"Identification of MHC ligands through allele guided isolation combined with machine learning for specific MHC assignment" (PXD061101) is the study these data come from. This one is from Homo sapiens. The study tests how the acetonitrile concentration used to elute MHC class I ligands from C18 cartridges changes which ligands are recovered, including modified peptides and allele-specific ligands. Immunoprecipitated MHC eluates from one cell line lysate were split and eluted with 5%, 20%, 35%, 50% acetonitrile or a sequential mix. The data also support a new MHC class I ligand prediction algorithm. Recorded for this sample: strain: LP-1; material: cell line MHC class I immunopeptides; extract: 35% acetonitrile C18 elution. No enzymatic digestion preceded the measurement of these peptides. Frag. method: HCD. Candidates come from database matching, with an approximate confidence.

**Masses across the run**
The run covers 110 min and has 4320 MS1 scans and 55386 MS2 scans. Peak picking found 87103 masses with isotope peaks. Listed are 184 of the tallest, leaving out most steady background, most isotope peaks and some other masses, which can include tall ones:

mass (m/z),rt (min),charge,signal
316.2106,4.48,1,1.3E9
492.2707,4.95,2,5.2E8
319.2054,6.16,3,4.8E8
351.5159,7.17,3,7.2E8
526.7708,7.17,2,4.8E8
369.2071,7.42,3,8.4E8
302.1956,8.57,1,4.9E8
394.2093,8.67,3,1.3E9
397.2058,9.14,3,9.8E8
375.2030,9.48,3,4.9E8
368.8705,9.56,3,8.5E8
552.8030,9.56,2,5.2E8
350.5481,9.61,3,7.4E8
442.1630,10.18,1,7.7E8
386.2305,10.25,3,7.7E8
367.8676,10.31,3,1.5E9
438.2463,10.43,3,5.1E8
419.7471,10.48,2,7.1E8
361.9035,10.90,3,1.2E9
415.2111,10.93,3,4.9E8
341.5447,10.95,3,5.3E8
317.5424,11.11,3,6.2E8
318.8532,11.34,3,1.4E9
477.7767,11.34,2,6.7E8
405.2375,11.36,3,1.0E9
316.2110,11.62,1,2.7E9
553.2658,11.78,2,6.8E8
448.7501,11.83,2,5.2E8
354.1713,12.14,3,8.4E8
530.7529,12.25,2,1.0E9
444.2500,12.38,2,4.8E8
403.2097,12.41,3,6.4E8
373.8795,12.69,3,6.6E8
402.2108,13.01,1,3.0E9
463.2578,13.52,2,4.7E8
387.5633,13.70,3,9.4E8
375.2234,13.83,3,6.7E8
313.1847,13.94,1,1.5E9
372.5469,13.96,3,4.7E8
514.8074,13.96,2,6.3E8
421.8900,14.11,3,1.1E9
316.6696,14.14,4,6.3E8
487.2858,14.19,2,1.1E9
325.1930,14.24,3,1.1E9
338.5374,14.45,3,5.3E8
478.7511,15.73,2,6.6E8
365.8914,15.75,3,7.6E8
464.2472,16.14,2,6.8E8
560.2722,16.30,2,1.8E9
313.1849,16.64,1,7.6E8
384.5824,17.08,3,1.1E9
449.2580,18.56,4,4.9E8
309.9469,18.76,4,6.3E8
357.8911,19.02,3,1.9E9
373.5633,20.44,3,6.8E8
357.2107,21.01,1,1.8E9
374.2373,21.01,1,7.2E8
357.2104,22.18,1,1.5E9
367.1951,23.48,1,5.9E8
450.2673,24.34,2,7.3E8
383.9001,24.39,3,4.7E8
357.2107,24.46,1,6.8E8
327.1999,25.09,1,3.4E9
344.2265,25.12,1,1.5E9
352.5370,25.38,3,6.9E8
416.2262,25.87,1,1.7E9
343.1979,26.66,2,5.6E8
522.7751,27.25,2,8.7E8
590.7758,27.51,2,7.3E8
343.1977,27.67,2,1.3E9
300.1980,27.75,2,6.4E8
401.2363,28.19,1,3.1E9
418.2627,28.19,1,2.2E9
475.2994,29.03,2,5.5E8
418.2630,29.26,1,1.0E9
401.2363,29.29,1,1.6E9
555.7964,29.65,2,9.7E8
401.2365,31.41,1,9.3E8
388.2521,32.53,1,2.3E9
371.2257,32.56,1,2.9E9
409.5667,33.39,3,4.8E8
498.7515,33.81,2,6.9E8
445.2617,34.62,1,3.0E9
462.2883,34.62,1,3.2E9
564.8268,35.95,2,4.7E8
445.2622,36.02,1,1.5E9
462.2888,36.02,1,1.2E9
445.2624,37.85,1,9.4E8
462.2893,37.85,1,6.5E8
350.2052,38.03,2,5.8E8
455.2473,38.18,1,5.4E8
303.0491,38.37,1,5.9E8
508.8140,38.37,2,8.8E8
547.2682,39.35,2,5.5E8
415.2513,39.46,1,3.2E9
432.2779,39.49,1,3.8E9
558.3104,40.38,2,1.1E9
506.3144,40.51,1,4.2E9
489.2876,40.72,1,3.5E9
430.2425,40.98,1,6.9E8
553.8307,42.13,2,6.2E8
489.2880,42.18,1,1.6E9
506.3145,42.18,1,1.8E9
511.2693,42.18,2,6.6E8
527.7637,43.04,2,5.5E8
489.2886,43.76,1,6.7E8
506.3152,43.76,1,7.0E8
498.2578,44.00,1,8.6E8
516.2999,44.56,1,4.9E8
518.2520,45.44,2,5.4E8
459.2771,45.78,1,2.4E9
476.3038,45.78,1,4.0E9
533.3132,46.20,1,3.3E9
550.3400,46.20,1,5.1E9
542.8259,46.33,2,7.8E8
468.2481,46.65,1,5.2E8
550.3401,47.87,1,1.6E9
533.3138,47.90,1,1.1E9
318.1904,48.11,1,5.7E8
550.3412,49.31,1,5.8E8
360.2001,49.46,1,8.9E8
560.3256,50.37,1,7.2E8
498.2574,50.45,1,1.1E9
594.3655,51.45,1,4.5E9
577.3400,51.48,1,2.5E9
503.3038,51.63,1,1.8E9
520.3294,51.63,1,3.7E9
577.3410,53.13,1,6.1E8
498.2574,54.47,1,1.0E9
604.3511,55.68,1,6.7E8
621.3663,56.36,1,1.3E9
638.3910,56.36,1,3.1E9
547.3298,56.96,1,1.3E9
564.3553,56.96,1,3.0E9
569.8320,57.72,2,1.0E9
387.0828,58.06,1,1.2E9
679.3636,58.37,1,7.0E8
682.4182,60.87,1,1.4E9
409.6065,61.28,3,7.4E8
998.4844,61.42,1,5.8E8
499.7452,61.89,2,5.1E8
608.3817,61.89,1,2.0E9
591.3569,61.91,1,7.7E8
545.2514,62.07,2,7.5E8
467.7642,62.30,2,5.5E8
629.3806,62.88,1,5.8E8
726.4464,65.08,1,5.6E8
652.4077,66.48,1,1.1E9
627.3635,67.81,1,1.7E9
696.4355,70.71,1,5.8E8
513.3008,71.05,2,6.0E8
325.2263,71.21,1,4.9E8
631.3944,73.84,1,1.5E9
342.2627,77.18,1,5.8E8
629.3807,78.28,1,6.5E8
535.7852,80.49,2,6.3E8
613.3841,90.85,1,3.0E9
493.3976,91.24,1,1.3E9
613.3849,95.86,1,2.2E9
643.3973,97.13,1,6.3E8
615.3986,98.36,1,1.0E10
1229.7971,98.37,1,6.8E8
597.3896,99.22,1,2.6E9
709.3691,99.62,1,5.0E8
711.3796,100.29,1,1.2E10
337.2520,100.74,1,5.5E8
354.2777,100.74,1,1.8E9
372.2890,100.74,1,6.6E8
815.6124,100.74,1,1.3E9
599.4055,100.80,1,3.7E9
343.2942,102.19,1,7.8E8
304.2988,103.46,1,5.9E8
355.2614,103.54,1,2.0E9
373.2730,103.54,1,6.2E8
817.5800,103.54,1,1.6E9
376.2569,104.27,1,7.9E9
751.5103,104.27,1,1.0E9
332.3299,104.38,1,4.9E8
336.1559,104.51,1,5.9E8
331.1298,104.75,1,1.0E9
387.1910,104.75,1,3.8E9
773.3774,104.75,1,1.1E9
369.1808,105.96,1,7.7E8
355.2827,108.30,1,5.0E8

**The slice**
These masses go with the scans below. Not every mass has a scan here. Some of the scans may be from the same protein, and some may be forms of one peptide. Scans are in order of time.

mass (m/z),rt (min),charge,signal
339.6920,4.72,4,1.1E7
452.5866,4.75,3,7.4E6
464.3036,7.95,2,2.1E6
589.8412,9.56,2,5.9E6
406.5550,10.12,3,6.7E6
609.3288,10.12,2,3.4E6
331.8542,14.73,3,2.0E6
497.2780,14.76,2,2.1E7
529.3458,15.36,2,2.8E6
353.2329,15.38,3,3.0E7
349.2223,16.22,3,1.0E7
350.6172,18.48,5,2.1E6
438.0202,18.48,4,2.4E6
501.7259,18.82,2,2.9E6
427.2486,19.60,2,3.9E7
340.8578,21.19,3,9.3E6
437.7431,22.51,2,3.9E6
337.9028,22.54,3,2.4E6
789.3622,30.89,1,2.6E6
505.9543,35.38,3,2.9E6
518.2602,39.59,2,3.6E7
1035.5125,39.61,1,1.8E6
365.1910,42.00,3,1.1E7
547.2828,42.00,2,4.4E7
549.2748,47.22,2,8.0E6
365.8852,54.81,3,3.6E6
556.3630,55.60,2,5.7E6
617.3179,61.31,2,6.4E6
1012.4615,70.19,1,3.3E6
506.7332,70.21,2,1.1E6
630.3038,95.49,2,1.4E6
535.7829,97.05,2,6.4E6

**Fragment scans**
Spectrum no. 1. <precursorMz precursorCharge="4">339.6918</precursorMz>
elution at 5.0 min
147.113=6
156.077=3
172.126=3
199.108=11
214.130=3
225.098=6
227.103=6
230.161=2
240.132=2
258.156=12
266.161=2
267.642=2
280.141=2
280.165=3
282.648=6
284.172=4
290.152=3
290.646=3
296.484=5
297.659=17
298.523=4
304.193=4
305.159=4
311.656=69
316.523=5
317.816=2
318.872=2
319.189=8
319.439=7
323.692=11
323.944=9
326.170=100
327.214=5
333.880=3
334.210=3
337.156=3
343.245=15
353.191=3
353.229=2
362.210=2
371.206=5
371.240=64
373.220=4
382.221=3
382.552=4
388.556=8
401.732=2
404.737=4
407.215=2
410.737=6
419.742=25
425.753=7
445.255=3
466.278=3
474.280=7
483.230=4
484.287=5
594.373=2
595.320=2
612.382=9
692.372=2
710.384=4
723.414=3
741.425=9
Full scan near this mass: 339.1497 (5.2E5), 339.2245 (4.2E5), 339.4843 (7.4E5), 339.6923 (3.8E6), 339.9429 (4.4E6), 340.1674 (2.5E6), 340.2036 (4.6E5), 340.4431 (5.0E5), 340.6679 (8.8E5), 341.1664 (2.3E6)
Labelled peaks: [(147.113, "y(1)"), (284.172, "y(2)"), (371.206, "y(3)"), (484.287, "y(4)"), (612.382, "y(5)"), (741.425, "y(6)"), (419.742, "y(7)++"), (280.165, "y(7)+++"), (258.156, "b(2)"), (371.240, "b(3)"), (266.161, "y(2)-H2O"), (353.191, "y(3)-H2O"), (466.278, "y(4)-H2O"), (594.373, "y(5)-H2O"), (723.414, "y(6)-H2O"), (362.210, "y(6)-H2O++"), (410.737, "y(7)-H2O++"), (353.229, "b(3)-H2O"), (230.161, "a(2)"), (343.245, "a(3)"), (323.692, "prec-CH4SO++++"), (692.372, "internal PEKLSH"), (323.944, "prec-CH4SO++++ M+1")]
Top candidate: RTLM[Oxidation]PEKLSHK (almost certain, 99%)

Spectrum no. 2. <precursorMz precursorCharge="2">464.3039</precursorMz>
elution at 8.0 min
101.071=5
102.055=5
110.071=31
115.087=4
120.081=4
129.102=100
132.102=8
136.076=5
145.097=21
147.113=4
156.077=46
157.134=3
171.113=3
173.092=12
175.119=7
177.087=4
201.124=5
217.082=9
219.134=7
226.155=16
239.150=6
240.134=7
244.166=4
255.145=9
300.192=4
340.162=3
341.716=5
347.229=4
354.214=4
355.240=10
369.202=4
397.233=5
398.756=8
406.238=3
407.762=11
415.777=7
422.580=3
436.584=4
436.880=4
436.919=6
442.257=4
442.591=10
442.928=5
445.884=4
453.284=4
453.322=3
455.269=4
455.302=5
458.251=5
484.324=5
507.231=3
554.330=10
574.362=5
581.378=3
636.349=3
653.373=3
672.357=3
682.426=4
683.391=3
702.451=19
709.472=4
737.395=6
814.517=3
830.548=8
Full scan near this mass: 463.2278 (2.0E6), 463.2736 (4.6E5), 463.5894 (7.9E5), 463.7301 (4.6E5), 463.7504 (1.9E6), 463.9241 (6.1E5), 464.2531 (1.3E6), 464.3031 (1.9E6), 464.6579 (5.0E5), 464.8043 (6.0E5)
Labelled peaks: [(132.102, "y(1)"), (219.134, "y(2)"), (347.229, "y(3)"), (574.362, "y(5)"), (702.451, "y(6)"), (830.548, "y(7)"), (415.777, "y(7)++"), (226.155, "b(2)"), (453.322, "b(4)"), (581.378, "b(5)"), (709.472, "b(6)"), (355.240, "b(6)++"), (398.756, "b(7)++"), (201.124, "y(2)-H2O"), (455.302, "prec-H2O++"), (484.324, "internal KKVQ"), (101.071, "imm(Q)")]
Top candidate: PKKVQKSL (almost certain, 98%)

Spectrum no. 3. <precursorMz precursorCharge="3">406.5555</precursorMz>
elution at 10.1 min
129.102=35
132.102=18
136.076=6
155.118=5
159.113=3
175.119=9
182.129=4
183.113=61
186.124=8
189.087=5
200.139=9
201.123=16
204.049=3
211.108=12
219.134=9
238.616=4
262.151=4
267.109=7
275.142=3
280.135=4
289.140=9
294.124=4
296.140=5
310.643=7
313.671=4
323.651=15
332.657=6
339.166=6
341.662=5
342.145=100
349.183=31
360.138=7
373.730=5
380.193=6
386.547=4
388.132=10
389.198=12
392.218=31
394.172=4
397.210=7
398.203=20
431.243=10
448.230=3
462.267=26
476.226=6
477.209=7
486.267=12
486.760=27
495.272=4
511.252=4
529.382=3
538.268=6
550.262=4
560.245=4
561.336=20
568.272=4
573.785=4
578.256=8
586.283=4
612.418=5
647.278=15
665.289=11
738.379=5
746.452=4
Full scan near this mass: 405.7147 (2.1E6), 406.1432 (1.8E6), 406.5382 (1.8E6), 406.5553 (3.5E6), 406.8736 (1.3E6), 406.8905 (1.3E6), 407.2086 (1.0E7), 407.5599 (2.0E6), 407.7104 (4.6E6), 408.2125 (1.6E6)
Labelled peaks: [(175.119, "y(1)"), (262.151, "y(2)"), (349.183, "y(3)"), (462.267, "y(4)"), (561.336, "y(5)"), (746.452, "y(7)"), (373.730, "y(7)++"), (431.243, "y(8)++"), (495.272, "y(9)++"), (486.267, "y(9)-H2O++"), (486.760, "y(9)-NH3++"), (211.108, "b(2)-H2O"), (339.166, "b(3)-H2O"), (738.379, "b(7)-H2O"), (201.123, "a(2)")]
Top candidate: EVQDGKVISSR (almost certain, 99%)

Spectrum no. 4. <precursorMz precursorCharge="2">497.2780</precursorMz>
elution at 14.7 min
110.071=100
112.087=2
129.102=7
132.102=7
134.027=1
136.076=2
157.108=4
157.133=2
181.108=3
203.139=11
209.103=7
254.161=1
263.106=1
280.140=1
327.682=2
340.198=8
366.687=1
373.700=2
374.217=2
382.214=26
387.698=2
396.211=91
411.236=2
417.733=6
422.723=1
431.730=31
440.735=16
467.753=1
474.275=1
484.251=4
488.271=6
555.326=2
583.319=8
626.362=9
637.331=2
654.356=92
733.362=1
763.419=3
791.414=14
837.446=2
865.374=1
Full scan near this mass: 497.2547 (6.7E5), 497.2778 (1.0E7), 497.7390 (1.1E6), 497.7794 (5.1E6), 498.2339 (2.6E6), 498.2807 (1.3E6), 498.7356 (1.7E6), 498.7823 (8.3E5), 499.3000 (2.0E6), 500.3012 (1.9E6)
Labelled peaks: [(132.102, "y(1)"), (203.139, "y(2)"), (340.198, "y(3)"), (411.236, "y(4)"), (837.446, "y(8)"), (254.161, "b(2)"), (484.251, "b(4)"), (583.319, "b(5)"), (654.356, "b(6)"), (327.682, "b(6)++"), (791.414, "b(7)"), (396.211, "b(7)++"), (431.730, "b(8)++"), (637.331, "b(6)-NH3"), (387.698, "b(7)-NH3++"), (422.723, "b(8)-H2O++"), (555.326, "a(5)"), (626.362, "a(6)"), (763.419, "a(7)"), (488.271, "prec-H2O++"), (181.108, "internal AH-CO"), (209.103, "internal AH"), (280.140, "internal AHA"), (110.071, "imm(H)"), (112.087, "imm(R-NH3)")]
Top candidate: RPTEVAHAL (almost certain, 99%)

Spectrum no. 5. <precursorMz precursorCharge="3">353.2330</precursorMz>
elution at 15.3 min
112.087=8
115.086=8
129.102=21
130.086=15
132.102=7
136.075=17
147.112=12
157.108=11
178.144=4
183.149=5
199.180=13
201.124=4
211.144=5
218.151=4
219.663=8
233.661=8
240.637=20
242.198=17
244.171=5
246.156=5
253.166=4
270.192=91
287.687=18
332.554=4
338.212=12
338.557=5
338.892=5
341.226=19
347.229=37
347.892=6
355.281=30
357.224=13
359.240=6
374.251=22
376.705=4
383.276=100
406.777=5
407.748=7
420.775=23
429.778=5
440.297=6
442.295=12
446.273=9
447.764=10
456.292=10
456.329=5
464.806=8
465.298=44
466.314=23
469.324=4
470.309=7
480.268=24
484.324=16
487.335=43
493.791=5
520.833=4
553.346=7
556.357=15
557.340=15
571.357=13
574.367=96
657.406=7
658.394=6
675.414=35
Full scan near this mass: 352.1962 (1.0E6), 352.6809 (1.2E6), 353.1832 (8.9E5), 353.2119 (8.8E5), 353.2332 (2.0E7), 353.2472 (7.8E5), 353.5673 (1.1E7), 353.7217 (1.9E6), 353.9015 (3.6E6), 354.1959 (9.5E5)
Labelled peaks: [(147.112, "y(1)"), (218.151, "y(2)"), (374.251, "y(3)"), (487.335, "y(4)"), (244.171, "y(4)++"), (574.367, "y(5)"), (287.687, "y(5)++"), (675.414, "y(6)"), (338.212, "y(6)++"), (270.192, "b(2)"), (383.276, "b(3)"), (484.324, "b(4)"), (571.357, "b(5)"), (420.775, "b(7)++"), (456.292, "b(8)++"), (129.102, "y(1)-H2O"), (130.086, "y(1)-NH3"), (201.124, "y(2)-NH3"), (357.224, "y(3)-NH3"), (469.324, "y(4)-H2O"), (470.309, "y(4)-NH3"), (556.357, "y(5)-H2O"), (557.340, "y(5)-NH3"), (657.406, "y(6)-H2O"), (658.394, "y(6)-NH3"), (442.295, "y(8)-H2O++"), (253.166, "b(2)-NH3"), (466.314, "b(4)-H2O"), (233.661, "b(4)-H2O++"), (553.346, "b(5)-H2O"), (242.198, "a(2)"), (355.281, "a(3)"), (456.329, "a(4)"), (347.229, "prec-H2O+++"), (112.087, "imm(R-NH3)")]
Top candidate: RLLTSLRAK (almost certain, 99%)

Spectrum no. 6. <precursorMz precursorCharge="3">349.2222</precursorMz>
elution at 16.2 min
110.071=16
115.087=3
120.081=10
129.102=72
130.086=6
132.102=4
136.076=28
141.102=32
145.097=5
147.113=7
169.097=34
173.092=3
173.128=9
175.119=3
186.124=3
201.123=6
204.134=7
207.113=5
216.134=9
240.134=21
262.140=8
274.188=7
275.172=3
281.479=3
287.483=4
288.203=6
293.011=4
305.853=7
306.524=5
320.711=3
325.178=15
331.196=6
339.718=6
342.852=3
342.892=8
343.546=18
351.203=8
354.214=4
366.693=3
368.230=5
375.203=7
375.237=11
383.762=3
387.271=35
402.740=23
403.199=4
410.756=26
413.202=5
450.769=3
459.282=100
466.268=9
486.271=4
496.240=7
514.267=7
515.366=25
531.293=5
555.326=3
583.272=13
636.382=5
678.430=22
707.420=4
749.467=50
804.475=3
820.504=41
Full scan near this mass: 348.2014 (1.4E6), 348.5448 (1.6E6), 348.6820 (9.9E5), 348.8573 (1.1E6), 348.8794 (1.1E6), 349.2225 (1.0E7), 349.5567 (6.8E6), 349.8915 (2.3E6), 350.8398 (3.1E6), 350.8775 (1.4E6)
Labelled peaks: [(132.102, "y(1)"), (288.203, "y(2)"), (387.271, "y(3)"), (515.366, "y(4)"), (678.430, "y(5)"), (339.718, "y(5)++"), (749.467, "y(6)"), (375.237, "y(6)++"), (820.504, "y(7)"), (410.756, "y(7)++"), (459.282, "y(8)++"), (306.524, "y(8)+++"), (368.230, "b(4)"), (531.293, "b(5)"), (450.769, "y(8)-NH3++"), (351.203, "b(4)-NH3"), (514.267, "b(5)-NH3"), (343.546, "prec-NH3+++"), (141.102, "internal PA-CO"), (169.097, "internal PA"), (240.134, "internal PAA"), (403.199, "internal PAAY"), (136.076, "imm(Y)")]
Top candidate: KPAAYKVRL (almost certain, 99%)

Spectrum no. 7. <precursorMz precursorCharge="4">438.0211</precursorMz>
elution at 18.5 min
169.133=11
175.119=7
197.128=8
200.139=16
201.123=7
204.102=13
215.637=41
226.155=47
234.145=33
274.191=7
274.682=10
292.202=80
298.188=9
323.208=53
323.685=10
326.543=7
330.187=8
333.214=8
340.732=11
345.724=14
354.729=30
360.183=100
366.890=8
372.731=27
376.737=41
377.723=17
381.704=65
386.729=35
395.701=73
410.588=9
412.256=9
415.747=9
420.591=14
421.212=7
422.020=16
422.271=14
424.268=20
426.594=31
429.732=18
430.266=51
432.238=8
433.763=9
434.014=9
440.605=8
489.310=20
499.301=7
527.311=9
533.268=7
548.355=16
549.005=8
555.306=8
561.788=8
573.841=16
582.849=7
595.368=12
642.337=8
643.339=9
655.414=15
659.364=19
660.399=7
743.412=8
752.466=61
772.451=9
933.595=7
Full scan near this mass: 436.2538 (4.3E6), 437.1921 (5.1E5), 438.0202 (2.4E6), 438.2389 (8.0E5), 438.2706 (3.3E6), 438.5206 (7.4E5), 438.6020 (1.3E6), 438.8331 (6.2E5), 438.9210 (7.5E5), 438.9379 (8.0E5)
Labelled peaks: [(234.145, "y(2)"), (333.214, "y(3)"), (430.266, "y(4)"), (215.637, "y(4)++"), (655.414, "y(6)"), (752.466, "y(7)"), (376.737, "y(7)++"), (489.310, "y(9)++"), (326.543, "y(9)+++"), (659.364, "b(5)"), (330.187, "b(5)++"), (772.451, "b(6)"), (386.729, "b(6)++"), (499.301, "b(8)++"), (660.399, "b(11)++"), (440.605, "b(11)+++"), (412.256, "y(4)-H2O"), (595.368, "b(5)-CH4SO"), (642.337, "b(5)-NH3"), (377.723, "b(6)-H2O++"), (933.595, "b(8)-CH4SO"), (200.139, "a(2)"), (422.020, "prec-CH4SO++++"), (433.763, "prec-NH3++++"), (323.208, "internal PKP"), (432.238, "internal RM[Oxidation]K"), (548.355, "internal PKPPK"), (422.271, "prec-CH4SO++++ M+1"), (434.014, "prec-NH3++++ M+1")]
Top candidate: NLRM[Oxidation]KLPKPPKPVSK (almost certain, 99%)

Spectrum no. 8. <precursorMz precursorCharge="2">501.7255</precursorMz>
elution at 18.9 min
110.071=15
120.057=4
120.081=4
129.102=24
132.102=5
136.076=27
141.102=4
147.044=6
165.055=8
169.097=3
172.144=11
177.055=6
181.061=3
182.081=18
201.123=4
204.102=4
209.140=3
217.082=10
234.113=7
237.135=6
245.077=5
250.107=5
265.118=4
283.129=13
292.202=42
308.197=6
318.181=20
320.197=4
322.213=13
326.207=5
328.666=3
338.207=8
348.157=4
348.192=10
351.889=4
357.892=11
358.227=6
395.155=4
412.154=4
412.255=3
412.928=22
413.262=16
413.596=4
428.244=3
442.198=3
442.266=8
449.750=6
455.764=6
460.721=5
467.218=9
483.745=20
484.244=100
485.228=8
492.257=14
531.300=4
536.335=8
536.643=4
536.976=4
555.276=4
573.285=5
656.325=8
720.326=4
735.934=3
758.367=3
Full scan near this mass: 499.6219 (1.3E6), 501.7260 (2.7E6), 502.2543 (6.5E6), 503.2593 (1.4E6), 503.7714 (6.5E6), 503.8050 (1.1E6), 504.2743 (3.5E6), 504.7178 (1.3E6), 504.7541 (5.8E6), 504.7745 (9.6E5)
Labelled peaks: [(182.081, "y(1)"), (283.129, "y(2)"), (758.367, "y(6)"), (245.077, "b(2)"), (573.285, "b(5)"), (720.326, "b(6)"), (265.118, "y(2)-H2O"), (412.154, "y(3)-H2O"), (442.198, "b(4)-H2O"), (555.276, "b(5)-H2O"), (656.325, "b(6)-CH4SO"), (217.082, "a(2)"), (136.076, "imm(Y)")]
Top candidate: DEKSIM[Oxidation]TY (almost certain, 99%)

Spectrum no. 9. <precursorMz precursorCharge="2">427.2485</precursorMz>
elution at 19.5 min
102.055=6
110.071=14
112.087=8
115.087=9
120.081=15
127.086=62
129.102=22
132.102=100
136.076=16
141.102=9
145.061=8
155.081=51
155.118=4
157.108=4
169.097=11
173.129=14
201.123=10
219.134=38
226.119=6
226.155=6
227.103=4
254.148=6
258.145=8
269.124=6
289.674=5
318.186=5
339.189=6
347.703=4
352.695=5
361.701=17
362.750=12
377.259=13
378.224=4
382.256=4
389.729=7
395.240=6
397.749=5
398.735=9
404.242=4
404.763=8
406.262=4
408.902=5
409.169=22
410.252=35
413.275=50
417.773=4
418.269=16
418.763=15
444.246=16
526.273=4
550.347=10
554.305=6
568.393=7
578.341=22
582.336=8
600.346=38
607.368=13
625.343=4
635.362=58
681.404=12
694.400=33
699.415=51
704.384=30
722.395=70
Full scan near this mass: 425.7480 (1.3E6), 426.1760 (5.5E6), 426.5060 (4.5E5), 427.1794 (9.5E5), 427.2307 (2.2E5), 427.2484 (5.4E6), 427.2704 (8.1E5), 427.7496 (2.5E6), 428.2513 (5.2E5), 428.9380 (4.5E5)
Labelled peaks: nothing assigned
Top candidate: not identified

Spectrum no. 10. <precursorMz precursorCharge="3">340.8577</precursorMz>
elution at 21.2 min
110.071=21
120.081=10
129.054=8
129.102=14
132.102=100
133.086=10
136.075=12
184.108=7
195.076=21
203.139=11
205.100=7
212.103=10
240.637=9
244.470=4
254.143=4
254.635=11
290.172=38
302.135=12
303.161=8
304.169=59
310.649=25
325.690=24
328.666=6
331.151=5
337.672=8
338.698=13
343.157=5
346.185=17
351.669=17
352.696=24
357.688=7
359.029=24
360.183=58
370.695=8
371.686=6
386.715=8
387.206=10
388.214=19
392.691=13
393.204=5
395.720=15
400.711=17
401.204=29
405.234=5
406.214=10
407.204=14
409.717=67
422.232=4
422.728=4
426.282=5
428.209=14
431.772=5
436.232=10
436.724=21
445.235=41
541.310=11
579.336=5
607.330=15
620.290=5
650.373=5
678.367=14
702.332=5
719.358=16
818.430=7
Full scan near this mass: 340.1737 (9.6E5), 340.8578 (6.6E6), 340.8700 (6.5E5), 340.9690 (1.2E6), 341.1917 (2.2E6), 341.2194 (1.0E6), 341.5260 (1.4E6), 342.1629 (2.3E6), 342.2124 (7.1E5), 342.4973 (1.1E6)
Labelled peaks: [(132.102, "y(1)"), (203.139, "y(2)"), (405.234, "y(7)++"), (212.103, "b(2)"), (620.290, "b(5)"), (310.649, "b(5)++"), (719.358, "b(6)"), (360.183, "b(6)++"), (818.430, "b(7)"), (409.717, "b(7)++"), (445.235, "b(8)++"), (195.076, "b(2)-NH3"), (331.151, "b(3)-H2O"), (302.135, "b(5)-NH3++"), (702.332, "b(6)-NH3"), (351.669, "b(6)-NH3++"), (400.711, "b(7)-H2O++"), (401.204, "b(7)-NH3++"), (436.232, "b(8)-H2O++"), (436.724, "b(8)-NH3++"), (184.108, "a(2)"), (426.282, "internal RVVA"), (110.071, "imm(H)")]
Top candidate: NPHDRVVAL (almost certain, 99%)

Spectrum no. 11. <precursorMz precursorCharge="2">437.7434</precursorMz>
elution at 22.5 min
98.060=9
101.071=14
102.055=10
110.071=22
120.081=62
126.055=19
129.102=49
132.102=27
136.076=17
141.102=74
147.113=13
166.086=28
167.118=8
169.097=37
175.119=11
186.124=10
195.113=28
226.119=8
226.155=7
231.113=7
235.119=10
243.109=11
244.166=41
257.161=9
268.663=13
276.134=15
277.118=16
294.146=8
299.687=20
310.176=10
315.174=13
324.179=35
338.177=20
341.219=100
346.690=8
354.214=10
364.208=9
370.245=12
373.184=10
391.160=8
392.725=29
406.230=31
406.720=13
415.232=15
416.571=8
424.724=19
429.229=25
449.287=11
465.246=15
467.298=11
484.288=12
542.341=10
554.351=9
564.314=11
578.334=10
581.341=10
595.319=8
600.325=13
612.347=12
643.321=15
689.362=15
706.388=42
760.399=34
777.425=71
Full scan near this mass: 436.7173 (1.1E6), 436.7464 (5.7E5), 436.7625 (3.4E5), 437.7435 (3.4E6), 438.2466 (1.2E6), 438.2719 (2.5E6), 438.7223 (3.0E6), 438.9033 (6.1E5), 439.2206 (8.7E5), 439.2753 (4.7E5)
Labelled peaks: [(166.086, "y(1)"), (294.146, "y(2)"), (706.388, "y(6)"), (777.425, "y(7)"), (169.097, "b(2)"), (226.119, "b(3)"), (354.214, "b(4)"), (467.298, "b(5)"), (581.341, "b(6)"), (276.134, "y(2)-H2O"), (277.118, "y(2)-NH3"), (391.160, "y(3)-NH3"), (689.362, "y(6)-NH3"), (760.399, "y(7)-NH3"), (449.287, "b(5)-H2O"), (564.314, "b(6)-NH3"), (346.690, "b(7)-NH3++"), (141.102, "a(2)"), (429.229, "prec-NH3++"), (257.161, "internal AGK"), (370.245, "internal AGKL"), (484.288, "internal KLNQ"), (101.071, "imm(Q)"), (120.081, "imm(F)")]
Top candidate: PAGKLNQF (almost certain, 99%)

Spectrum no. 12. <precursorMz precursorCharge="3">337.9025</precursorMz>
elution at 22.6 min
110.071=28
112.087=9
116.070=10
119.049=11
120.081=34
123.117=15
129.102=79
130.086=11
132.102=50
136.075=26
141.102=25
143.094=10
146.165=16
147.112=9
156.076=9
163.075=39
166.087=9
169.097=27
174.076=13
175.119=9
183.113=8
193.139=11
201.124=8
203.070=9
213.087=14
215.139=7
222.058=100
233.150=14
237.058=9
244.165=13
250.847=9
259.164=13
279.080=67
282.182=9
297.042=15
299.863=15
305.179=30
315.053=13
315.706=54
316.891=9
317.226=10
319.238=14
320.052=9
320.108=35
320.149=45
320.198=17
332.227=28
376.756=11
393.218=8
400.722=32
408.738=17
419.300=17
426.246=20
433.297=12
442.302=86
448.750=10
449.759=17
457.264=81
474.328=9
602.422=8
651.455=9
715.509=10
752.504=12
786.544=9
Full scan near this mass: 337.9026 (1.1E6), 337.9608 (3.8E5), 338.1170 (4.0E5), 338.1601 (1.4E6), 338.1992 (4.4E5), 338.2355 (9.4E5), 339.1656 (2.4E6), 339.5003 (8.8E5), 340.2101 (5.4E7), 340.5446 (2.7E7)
Labelled peaks: [(132.102, "y(1)"), (233.150, "y(2)"), (474.328, "y(4)"), (602.422, "y(5)"), (715.509, "y(6)"), (786.544, "y(7)"), (442.302, "y(8)++"), (215.139, "y(2)-H2O"), (433.297, "y(8)-H2O++"), (332.227, "prec-NH3+++")]
Top candidate: KPALKKLTL (almost certain, 99%)

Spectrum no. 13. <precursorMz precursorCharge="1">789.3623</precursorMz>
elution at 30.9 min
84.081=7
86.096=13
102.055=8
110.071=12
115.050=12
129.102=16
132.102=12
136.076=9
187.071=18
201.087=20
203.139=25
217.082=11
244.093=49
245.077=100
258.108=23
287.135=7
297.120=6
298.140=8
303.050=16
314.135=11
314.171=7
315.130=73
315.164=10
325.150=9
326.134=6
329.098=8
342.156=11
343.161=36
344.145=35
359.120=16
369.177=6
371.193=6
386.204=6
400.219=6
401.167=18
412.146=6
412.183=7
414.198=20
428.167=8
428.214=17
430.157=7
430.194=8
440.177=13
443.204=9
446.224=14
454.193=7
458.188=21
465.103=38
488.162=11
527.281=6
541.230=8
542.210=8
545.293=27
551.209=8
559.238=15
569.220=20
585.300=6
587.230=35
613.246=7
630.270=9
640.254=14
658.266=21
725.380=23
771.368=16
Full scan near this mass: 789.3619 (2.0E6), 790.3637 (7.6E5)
Labelled peaks: [(132.102, "y(1)"), (203.139, "y(2)"), (446.224, "y(5)"), (545.293, "y(6)"), (245.077, "b(2)"), (344.145, "b(3)"), (401.167, "b(4)"), (458.188, "b(5)"), (587.230, "b(6)"), (658.266, "b(7)"), (314.171, "y(3)-H2O"), (371.193, "y(4)-H2O"), (428.214, "y(5)-H2O"), (527.281, "y(6)-H2O"), (440.177, "b(5)-H2O"), (569.220, "b(6)-H2O"), (640.254, "b(7)-H2O"), (217.082, "a(2)"), (430.194, "a(5)"), (559.238, "a(6)"), (630.270, "a(7)"), (244.093, "internal GGE"), (258.108, "internal GEA"), (315.130, "internal GGEA"), (343.161, "internal EVGG"), (86.096, "imm(L/I)"), (102.055, "imm(E)")]
Top candidate: DEVGGEAL (almost certain, 99%)

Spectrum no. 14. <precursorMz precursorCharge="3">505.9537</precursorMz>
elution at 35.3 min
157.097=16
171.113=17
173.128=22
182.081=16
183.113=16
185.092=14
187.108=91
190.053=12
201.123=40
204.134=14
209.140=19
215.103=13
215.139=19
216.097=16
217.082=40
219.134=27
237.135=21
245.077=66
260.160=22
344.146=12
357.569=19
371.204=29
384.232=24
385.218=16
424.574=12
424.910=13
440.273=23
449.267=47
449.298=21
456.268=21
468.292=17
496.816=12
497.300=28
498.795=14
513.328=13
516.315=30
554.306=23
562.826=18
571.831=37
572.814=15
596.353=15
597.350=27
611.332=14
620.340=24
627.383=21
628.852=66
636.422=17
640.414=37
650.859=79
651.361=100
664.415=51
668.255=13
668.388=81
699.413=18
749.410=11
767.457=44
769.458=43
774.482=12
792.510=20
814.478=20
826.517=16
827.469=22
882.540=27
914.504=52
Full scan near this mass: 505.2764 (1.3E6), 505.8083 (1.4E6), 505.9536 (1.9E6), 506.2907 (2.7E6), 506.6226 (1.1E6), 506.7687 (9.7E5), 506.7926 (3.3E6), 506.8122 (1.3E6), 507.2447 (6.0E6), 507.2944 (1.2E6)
Labelled peaks: [(260.160, "y(2)"), (385.218, "b(3)"), (826.517, "b(7)"), (571.831, "b(10)++"), (628.852, "b(11)++"), (498.795, "b(9)-H2O++"), (562.826, "b(10)-H2O++"), (620.340, "b(11)-NH3++")]
Top candidate: RLDKLTVTSQNLQ (highly likely, 90%)
Another precursor seems to contribute: DEVAFRKF [z=2] - b(2) 245.077, b(3) 344.146, y(4) 597.350, y(5) 668.388, y(6) 767.457

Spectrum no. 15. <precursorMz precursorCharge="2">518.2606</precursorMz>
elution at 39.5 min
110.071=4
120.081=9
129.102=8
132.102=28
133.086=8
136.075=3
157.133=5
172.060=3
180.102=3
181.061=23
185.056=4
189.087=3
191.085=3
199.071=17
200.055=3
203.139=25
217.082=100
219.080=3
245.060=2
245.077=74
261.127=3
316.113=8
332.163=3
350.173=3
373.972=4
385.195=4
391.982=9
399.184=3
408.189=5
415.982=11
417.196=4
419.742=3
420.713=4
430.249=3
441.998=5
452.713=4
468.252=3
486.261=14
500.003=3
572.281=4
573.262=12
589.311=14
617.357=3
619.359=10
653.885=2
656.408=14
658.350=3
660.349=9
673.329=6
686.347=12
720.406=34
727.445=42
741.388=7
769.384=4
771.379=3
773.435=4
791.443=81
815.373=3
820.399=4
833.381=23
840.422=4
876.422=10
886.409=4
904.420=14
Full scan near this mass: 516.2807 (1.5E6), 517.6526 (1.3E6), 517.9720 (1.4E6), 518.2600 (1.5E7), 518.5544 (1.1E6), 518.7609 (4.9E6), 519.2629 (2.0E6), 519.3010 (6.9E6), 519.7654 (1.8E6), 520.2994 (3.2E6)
Labelled peaks: [(132.102, "y(1)"), (203.139, "y(2)"), (350.173, "y(3)"), (619.359, "y(5)"), (720.406, "y(6)"), (791.443, "y(7)"), (245.077, "b(2)"), (316.113, "b(3)"), (573.262, "b(5)"), (686.347, "b(6)"), (833.381, "b(7)"), (417.196, "b(7)++"), (904.420, "b(8)"), (452.713, "b(8)++"), (332.163, "y(3)-H2O"), (656.408, "y(6)-CH4SO"), (727.445, "y(7)-CH4SO"), (773.435, "y(7)-H2O"), (769.384, "b(7)-CH4SO"), (815.373, "b(7)-H2O"), (408.189, "b(7)-H2O++"), (840.422, "b(8)-CH4SO"), (886.409, "b(8)-H2O"), (217.082, "a(2)"), (658.350, "a(6)"), (876.422, "a(8)"), (486.261, "prec-CH4SO++"), (191.085, "internal M[Oxidation]A-CO"), (219.080, "internal M[Oxidation]A"), (261.127, "internal LM[Oxidation]")]
Top candidate: DEATRLM[Oxidation]AL (almost certain, 99%)

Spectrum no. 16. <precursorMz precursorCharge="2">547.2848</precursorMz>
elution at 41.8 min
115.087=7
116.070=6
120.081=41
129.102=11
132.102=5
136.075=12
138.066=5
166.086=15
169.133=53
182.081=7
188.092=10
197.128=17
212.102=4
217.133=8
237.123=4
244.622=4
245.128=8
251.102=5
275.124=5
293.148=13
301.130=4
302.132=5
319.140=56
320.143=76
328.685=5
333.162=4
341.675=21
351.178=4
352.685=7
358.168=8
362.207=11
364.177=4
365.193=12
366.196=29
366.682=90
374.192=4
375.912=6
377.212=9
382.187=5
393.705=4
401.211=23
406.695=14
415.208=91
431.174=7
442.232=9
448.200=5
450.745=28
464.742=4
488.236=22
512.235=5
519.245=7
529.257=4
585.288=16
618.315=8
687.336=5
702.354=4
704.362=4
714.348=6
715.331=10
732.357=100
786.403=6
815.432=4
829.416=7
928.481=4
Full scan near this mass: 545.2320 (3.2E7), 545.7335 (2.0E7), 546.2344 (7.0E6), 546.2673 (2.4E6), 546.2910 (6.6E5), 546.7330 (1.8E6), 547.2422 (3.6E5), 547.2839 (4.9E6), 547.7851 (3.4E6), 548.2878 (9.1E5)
Labelled peaks: [(166.086, "y(1)"), (362.207, "y(3)"), (245.128, "b(2)"), (382.187, "b(3)"), (519.245, "b(4)"), (618.315, "b(5)"), (732.357, "b(6)"), (366.682, "b(6)++"), (829.416, "b(7)"), (415.208, "b(7)++"), (928.481, "b(8)"), (464.742, "b(8)++"), (364.177, "b(3)-H2O"), (714.348, "b(6)-H2O"), (715.331, "b(6)-NH3"), (358.168, "b(6)-NH3++"), (406.695, "b(7)-NH3++"), (217.133, "a(2)"), (704.362, "a(6)"), (169.133, "internal PV-CO"), (197.128, "internal PV"), (212.102, "internal NP"), (275.124, "internal HH"), (351.178, "internal HVN"), (374.192, "internal HHV"), (488.236, "internal HHVN"), (585.288, "internal PHHVN"), (120.081, "imm(F)")]
Top candidate: FPHHVNPVF (almost certain, 99%)

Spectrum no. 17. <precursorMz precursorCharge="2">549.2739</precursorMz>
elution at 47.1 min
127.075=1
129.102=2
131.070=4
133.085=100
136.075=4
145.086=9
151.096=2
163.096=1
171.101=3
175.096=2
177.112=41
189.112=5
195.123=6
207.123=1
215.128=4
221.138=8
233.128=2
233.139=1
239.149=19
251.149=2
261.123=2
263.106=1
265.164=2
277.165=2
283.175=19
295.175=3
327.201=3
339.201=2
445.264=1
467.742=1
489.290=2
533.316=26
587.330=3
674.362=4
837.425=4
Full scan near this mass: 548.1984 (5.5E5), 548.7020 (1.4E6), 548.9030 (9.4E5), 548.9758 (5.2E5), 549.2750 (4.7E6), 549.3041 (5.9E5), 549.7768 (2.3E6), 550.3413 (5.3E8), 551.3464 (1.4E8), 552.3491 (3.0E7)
Labelled peaks: [(587.330, "y(5)"), (674.362, "y(6)"), (837.425, "y(7)"), (467.742, "y(8)++"), (261.123, "b(2)"), (233.128, "a(2)"), (136.075, "imm(Y)")]
Top candidate: YPYSPPAFR (highly likely, 90%)

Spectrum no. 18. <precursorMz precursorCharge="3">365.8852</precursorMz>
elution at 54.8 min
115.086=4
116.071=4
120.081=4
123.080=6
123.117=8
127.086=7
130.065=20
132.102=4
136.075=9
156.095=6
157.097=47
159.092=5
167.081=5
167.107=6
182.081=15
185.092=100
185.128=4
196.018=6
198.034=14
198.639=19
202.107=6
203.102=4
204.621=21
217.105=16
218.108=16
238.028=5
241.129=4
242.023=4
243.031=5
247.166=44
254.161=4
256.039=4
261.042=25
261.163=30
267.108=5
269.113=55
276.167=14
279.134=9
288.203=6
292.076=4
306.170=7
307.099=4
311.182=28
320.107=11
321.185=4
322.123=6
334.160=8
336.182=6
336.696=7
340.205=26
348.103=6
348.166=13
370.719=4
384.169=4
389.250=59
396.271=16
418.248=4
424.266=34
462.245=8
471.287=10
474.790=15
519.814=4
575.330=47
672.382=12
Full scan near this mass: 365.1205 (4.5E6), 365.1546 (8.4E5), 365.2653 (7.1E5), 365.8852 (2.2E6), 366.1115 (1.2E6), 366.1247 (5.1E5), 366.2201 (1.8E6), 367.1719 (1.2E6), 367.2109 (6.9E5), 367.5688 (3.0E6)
Labelled peaks: [(132.102, "y(1)"), (288.203, "y(2)"), (389.250, "y(3)"), (575.330, "y(4)"), (672.382, "y(5)"), (336.696, "y(5)++"), (471.287, "y(7)++"), (519.814, "y(8)++"), (311.182, "b(3)"), (156.095, "b(3)++"), (424.266, "b(4)"), (261.163, "b(5)++"), (127.086, "a(2)"), (396.271, "a(4)"), (159.092, "imm(W)")]
Top candidate: GPRLPWTRL (almost certain, 99%)

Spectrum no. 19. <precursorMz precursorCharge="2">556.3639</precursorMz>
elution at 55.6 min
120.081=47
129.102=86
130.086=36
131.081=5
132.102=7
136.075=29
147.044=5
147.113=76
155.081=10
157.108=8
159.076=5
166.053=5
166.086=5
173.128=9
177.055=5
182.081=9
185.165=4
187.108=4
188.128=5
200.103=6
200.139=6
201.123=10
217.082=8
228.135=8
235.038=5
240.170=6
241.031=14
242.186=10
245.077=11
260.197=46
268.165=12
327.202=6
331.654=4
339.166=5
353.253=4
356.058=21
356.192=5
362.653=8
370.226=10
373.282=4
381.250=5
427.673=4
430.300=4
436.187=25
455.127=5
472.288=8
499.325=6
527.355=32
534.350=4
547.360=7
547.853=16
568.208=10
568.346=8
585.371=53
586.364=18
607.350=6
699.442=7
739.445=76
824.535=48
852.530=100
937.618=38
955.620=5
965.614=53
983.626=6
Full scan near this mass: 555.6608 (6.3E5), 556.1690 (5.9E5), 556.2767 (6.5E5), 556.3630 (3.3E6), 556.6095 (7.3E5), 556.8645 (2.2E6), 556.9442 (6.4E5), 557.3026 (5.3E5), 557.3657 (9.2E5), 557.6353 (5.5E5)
Labelled peaks: [(147.113, "y(1)"), (260.197, "y(2)"), (373.282, "y(3)"), (430.300, "y(4)"), (527.355, "y(5)"), (955.620, "y(9)"), (472.288, "b(4)"), (585.371, "b(5)"), (739.445, "b(7)"), (370.226, "b(7)++"), (852.530, "b(8)"), (965.614, "b(9)"), (129.102, "y(1)-H2O"), (130.086, "y(1)-NH3"), (242.186, "y(2)-H2O"), (568.346, "b(5)-NH3"), (824.535, "a(8)"), (937.618, "a(9)"), (547.360, "prec-H2O++"), (547.853, "prec-NH3++"), (155.081, "internal PG"), (268.165, "internal LPG"), (381.250, "internal LLPG")]
Top candidate: RTTLLPGLLK (almost certain, 99%)

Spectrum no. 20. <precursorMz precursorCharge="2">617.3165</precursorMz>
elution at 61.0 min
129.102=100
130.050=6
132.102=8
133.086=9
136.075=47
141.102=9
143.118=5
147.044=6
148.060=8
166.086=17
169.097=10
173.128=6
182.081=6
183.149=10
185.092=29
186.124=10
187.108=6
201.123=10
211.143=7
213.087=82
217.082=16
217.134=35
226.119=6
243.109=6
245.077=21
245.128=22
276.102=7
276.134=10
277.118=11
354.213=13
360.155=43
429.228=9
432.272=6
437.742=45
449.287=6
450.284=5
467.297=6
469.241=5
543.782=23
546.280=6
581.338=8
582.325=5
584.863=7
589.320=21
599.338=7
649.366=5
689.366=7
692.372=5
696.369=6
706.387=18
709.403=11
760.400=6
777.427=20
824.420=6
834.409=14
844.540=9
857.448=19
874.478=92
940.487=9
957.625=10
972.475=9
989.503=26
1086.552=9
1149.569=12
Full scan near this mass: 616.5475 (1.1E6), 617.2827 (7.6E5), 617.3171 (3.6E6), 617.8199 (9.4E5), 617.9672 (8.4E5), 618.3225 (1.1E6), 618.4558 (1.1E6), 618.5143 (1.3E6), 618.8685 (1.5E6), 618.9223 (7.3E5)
Compared with scan 11, this peptide measures about 359.15 Da heavier. The peaks in common include that scan's y(1), y(6) and y(7). Shifted by that mass: that scan's b(6) to 940.487 (b(9) here).
Labelled peaks: [(166.086, "y(1)"), (649.366, "y(5)"), (706.387, "y(6)"), (777.427, "y(7)"), (874.478, "y(8)"), (437.742, "y(8)++"), (989.503, "y(9)"), (1086.552, "y(10)"), (543.782, "y(10)++"), (245.128, "b(2)"), (360.155, "b(3)"), (940.487, "b(9)"), (276.134, "y(2)-H2O"), (277.118, "y(2)-NH3"), (689.366, "y(6)-NH3"), (760.400, "y(7)-NH3"), (857.448, "y(8)-NH3"), (429.228, "y(8)-NH3++"), (972.475, "y(9)-NH3"), (217.134, "a(2)"), (141.102, "internal PA-CO"), (169.097, "internal PA"), (185.092, "internal PD-CO"), (186.124, "internal GK"), (213.087, "internal PD"), (226.119, "internal PAG"), (243.109, "internal NQ"), (354.213, "internal PAGK"), (467.297, "internal PAGKL"), (581.338, "internal PAGKLN")]
Top candidate: FPDPAGKLNQF (almost certain, 99%)

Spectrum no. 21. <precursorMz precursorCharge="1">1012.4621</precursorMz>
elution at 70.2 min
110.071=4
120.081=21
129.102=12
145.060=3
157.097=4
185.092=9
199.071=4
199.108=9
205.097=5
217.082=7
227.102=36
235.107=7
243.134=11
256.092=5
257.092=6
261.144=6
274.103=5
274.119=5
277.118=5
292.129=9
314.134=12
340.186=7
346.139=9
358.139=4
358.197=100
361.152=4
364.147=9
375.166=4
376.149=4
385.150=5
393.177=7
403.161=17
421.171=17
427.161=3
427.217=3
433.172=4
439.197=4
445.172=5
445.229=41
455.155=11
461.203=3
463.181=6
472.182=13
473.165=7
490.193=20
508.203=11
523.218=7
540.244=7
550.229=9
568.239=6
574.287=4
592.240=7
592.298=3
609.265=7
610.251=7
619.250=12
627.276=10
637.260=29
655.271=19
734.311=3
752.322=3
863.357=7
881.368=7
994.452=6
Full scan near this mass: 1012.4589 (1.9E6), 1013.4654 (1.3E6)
Labelled peaks: [(261.144, "y(2)"), (358.197, "y(3)"), (445.229, "y(4)"), (592.298, "y(5)"), (205.097, "b(2)"), (292.129, "b(3)"), (421.171, "b(4)"), (568.239, "b(5)"), (655.271, "b(6)"), (752.322, "b(7)"), (881.368, "b(8)"), (243.134, "y(2)-H2O"), (340.186, "y(3)-H2O"), (427.217, "y(4)-H2O"), (574.287, "y(5)-H2O"), (403.161, "b(4)-H2O"), (550.229, "b(5)-H2O"), (637.260, "b(6)-H2O"), (734.311, "b(7)-H2O"), (863.357, "b(8)-H2O"), (393.177, "a(4)"), (540.244, "a(5)"), (627.276, "a(6)"), (994.452, "prec-H2O"), (145.060, "internal GS"), (157.097, "internal SP-CO"), (185.092, "internal SP"), (199.071, "internal SE-H2O"), (199.108, "internal PE-CO"), (217.082, "internal SE"), (227.102, "internal PE"), (235.107, "internal FS"), (256.092, "internal GSE-H2O"), (274.103, "internal GSE"), (277.118, "internal EF"), (314.134, "internal SPE"), (346.139, "internal SEF-H2O"), (364.147, "internal SEF"), (461.203, "internal EFSP"), (120.081, "imm(F)")]
Top candidate: FGSEFSPEL (almost certain, 99%)

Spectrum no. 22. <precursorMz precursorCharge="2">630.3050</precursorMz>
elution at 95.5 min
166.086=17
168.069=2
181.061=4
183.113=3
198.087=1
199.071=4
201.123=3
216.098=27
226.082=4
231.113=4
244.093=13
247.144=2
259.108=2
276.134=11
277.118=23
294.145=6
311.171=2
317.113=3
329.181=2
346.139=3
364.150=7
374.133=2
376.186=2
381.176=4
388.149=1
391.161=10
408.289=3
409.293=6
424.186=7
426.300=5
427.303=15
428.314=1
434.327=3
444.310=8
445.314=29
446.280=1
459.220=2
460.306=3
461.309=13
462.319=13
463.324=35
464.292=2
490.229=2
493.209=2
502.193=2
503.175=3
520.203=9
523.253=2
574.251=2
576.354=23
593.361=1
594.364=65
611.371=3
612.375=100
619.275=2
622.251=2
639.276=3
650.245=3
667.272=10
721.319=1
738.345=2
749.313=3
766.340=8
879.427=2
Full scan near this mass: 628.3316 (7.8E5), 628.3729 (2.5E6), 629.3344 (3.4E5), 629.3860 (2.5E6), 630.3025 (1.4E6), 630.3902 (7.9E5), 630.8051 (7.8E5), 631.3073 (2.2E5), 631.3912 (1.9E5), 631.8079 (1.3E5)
Labelled peaks: [(166.086, "y(1)"), (294.145, "y(2)"), (381.176, "y(3)"), (244.093, "b(2)"), (391.161, "b(3)"), (520.203, "b(4)"), (667.272, "b(5)"), (766.340, "b(6)"), (879.427, "b(7)"), (276.134, "y(2)-H2O"), (277.118, "y(2)-NH3"), (364.150, "y(3)-NH3"), (226.082, "b(2)-H2O"), (374.133, "b(3)-NH3"), (502.193, "b(4)-H2O"), (503.175, "b(4)-NH3"), (650.245, "b(5)-NH3"), (749.313, "b(6)-NH3"), (216.098, "a(2)"), (639.276, "a(5)"), (738.345, "a(6)"), (311.171, "internal LSQ-H2O"), (329.181, "internal LSQ"), (376.186, "internal EFV"), (424.186, "internal FEF"), (523.253, "internal FEFV")]
Top candidate: NEFEFVLSQF (highly likely, 90%)

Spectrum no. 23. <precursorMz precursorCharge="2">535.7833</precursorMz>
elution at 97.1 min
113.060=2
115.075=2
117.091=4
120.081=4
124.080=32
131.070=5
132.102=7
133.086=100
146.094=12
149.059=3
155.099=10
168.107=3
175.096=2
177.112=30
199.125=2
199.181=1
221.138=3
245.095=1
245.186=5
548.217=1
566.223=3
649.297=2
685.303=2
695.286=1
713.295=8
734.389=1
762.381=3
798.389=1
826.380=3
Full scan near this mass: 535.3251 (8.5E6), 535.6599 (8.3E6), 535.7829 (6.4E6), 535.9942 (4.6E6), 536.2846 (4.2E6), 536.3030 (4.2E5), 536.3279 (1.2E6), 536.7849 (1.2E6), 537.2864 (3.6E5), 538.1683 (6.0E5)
Labelled peaks: [(132.102, "y(1)"), (245.186, "y(2)"), (245.095, "b(2)"), (566.223, "b(5)"), (713.295, "b(6)"), (826.380, "b(7)"), (548.217, "b(5)-H2O"), (649.297, "b(6)-CH4SO"), (695.286, "b(6)-H2O"), (762.381, "b(7)-CH4SO"), (685.303, "a(6)"), (798.389, "a(7)"), (120.081, "imm(F)")]
Top candidate: M[Oxidation]PSSFFLLL (more likely than not, 75%) or TMFGEFILL (less likely, 15%)

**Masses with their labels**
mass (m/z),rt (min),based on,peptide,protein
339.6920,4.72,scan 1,RTLM[Oxidation]PEKLSHK,MRPS7
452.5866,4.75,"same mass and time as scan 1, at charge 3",RTLM[Oxidation]PEKLSHK,MRPS7
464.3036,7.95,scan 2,PKKVQKSL,TMEM214
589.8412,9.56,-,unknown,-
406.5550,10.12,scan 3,EVQDGKVISSR,"KRT17 (or a close relative), a contaminant"
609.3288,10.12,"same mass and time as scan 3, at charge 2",EVQDGKVISSR,"KRT17 (or a close relative), a contaminant"
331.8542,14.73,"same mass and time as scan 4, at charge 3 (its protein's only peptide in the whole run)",RPTEVAHAL,SCAND3 (rests on one peptide)
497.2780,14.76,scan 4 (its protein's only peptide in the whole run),RPTEVAHAL,SCAND3 (rests on one peptide)
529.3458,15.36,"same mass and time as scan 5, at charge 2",RLLTSLRAK,CCT3
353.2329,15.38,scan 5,RLLTSLRAK,CCT3
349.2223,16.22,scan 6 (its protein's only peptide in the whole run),KPAAYKVRL,CIC (rests on one peptide)
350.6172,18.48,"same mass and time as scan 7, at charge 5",NLRM[Oxidation]KLPKPPKPVSK,CD74
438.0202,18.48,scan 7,NLRM[Oxidation]KLPKPPKPVSK,CD74
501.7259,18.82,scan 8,DEKSIM[Oxidation]TY,SYNE2 (or a close relative)
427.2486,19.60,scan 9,unknown,-
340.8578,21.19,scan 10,NPHDRVVAL,HERC1
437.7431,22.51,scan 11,PAGKLNQF,ALG1
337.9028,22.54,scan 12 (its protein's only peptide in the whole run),KPALKKLTL,IWS1 (rests on one peptide)
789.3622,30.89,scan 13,DEVGGEAL,"Hemoglobin fetal subunit beta (P02081) of Bos taurus (or a close relative), a contaminant"
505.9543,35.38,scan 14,RLDKLTVTSQNLQ,CD74
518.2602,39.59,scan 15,DEATRLM[Oxidation]AL,RBIS
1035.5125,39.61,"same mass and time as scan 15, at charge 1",DEATRLM[Oxidation]AL,RBIS
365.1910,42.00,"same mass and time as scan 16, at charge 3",FPHHVNPVF,CPEB3
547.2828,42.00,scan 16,FPHHVNPVF,CPEB3
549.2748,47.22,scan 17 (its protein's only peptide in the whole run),YPYSPPAFR,CDC34 (rests on one peptide)
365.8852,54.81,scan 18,GPRLPWTRL,TMEM214
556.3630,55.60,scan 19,RTTLLPGLLK,FARSB
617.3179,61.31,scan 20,FPDPAGKLNQF,ALG1
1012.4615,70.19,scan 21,FGSEFSPEL,"Hemoglobin fetal subunit beta (P02081) of Bos taurus (or a close relative), a contaminant"
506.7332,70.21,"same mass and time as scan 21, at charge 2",FGSEFSPEL,"Hemoglobin fetal subunit beta (P02081) of Bos taurus (or a close relative), a contaminant"
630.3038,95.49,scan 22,NEFEFVLSQF,SYNE2
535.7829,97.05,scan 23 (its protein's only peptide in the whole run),M[Oxidation]PSSFFLLL (uncertain),"TIPRL, if the peptide is right (rests on one peptide)"

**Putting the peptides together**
- Scans 2 and 18: 2 peptides of Transmembrane protein 214 (TMEM214, Q6NUQ4). These scans cover residues 429-436 and 477-485 of its 689 residues.
- Scans 7 and 14: 2 peptides of HLA class II histocompatibility antigen gamma chain (CD74, P04233). These scans cover residues 77-89 and 92-106 of its 296 residues.
- Scans 8 and 22: 2 peptides of Nesprin-2 (SYNE2, Q8WXH0). These scans cover residues 270-277 and 5490-5499 of its 6885 residues. 1 of the peptides could also come from a close relative.
- Scans 11 and 20: 2 peptides of Chitobiosyldiphosphodolichol beta-mannosyltransferase (ALG1, Q9BT22). These scans cover residues 427-437 of its 464 residues.
- Scans 13 and 21: 2 peptides of Hemoglobin fetal subunit beta (P02081, Bos taurus), a common contaminant. These scans cover residues 20-27 and 117-125 of its 145 residues.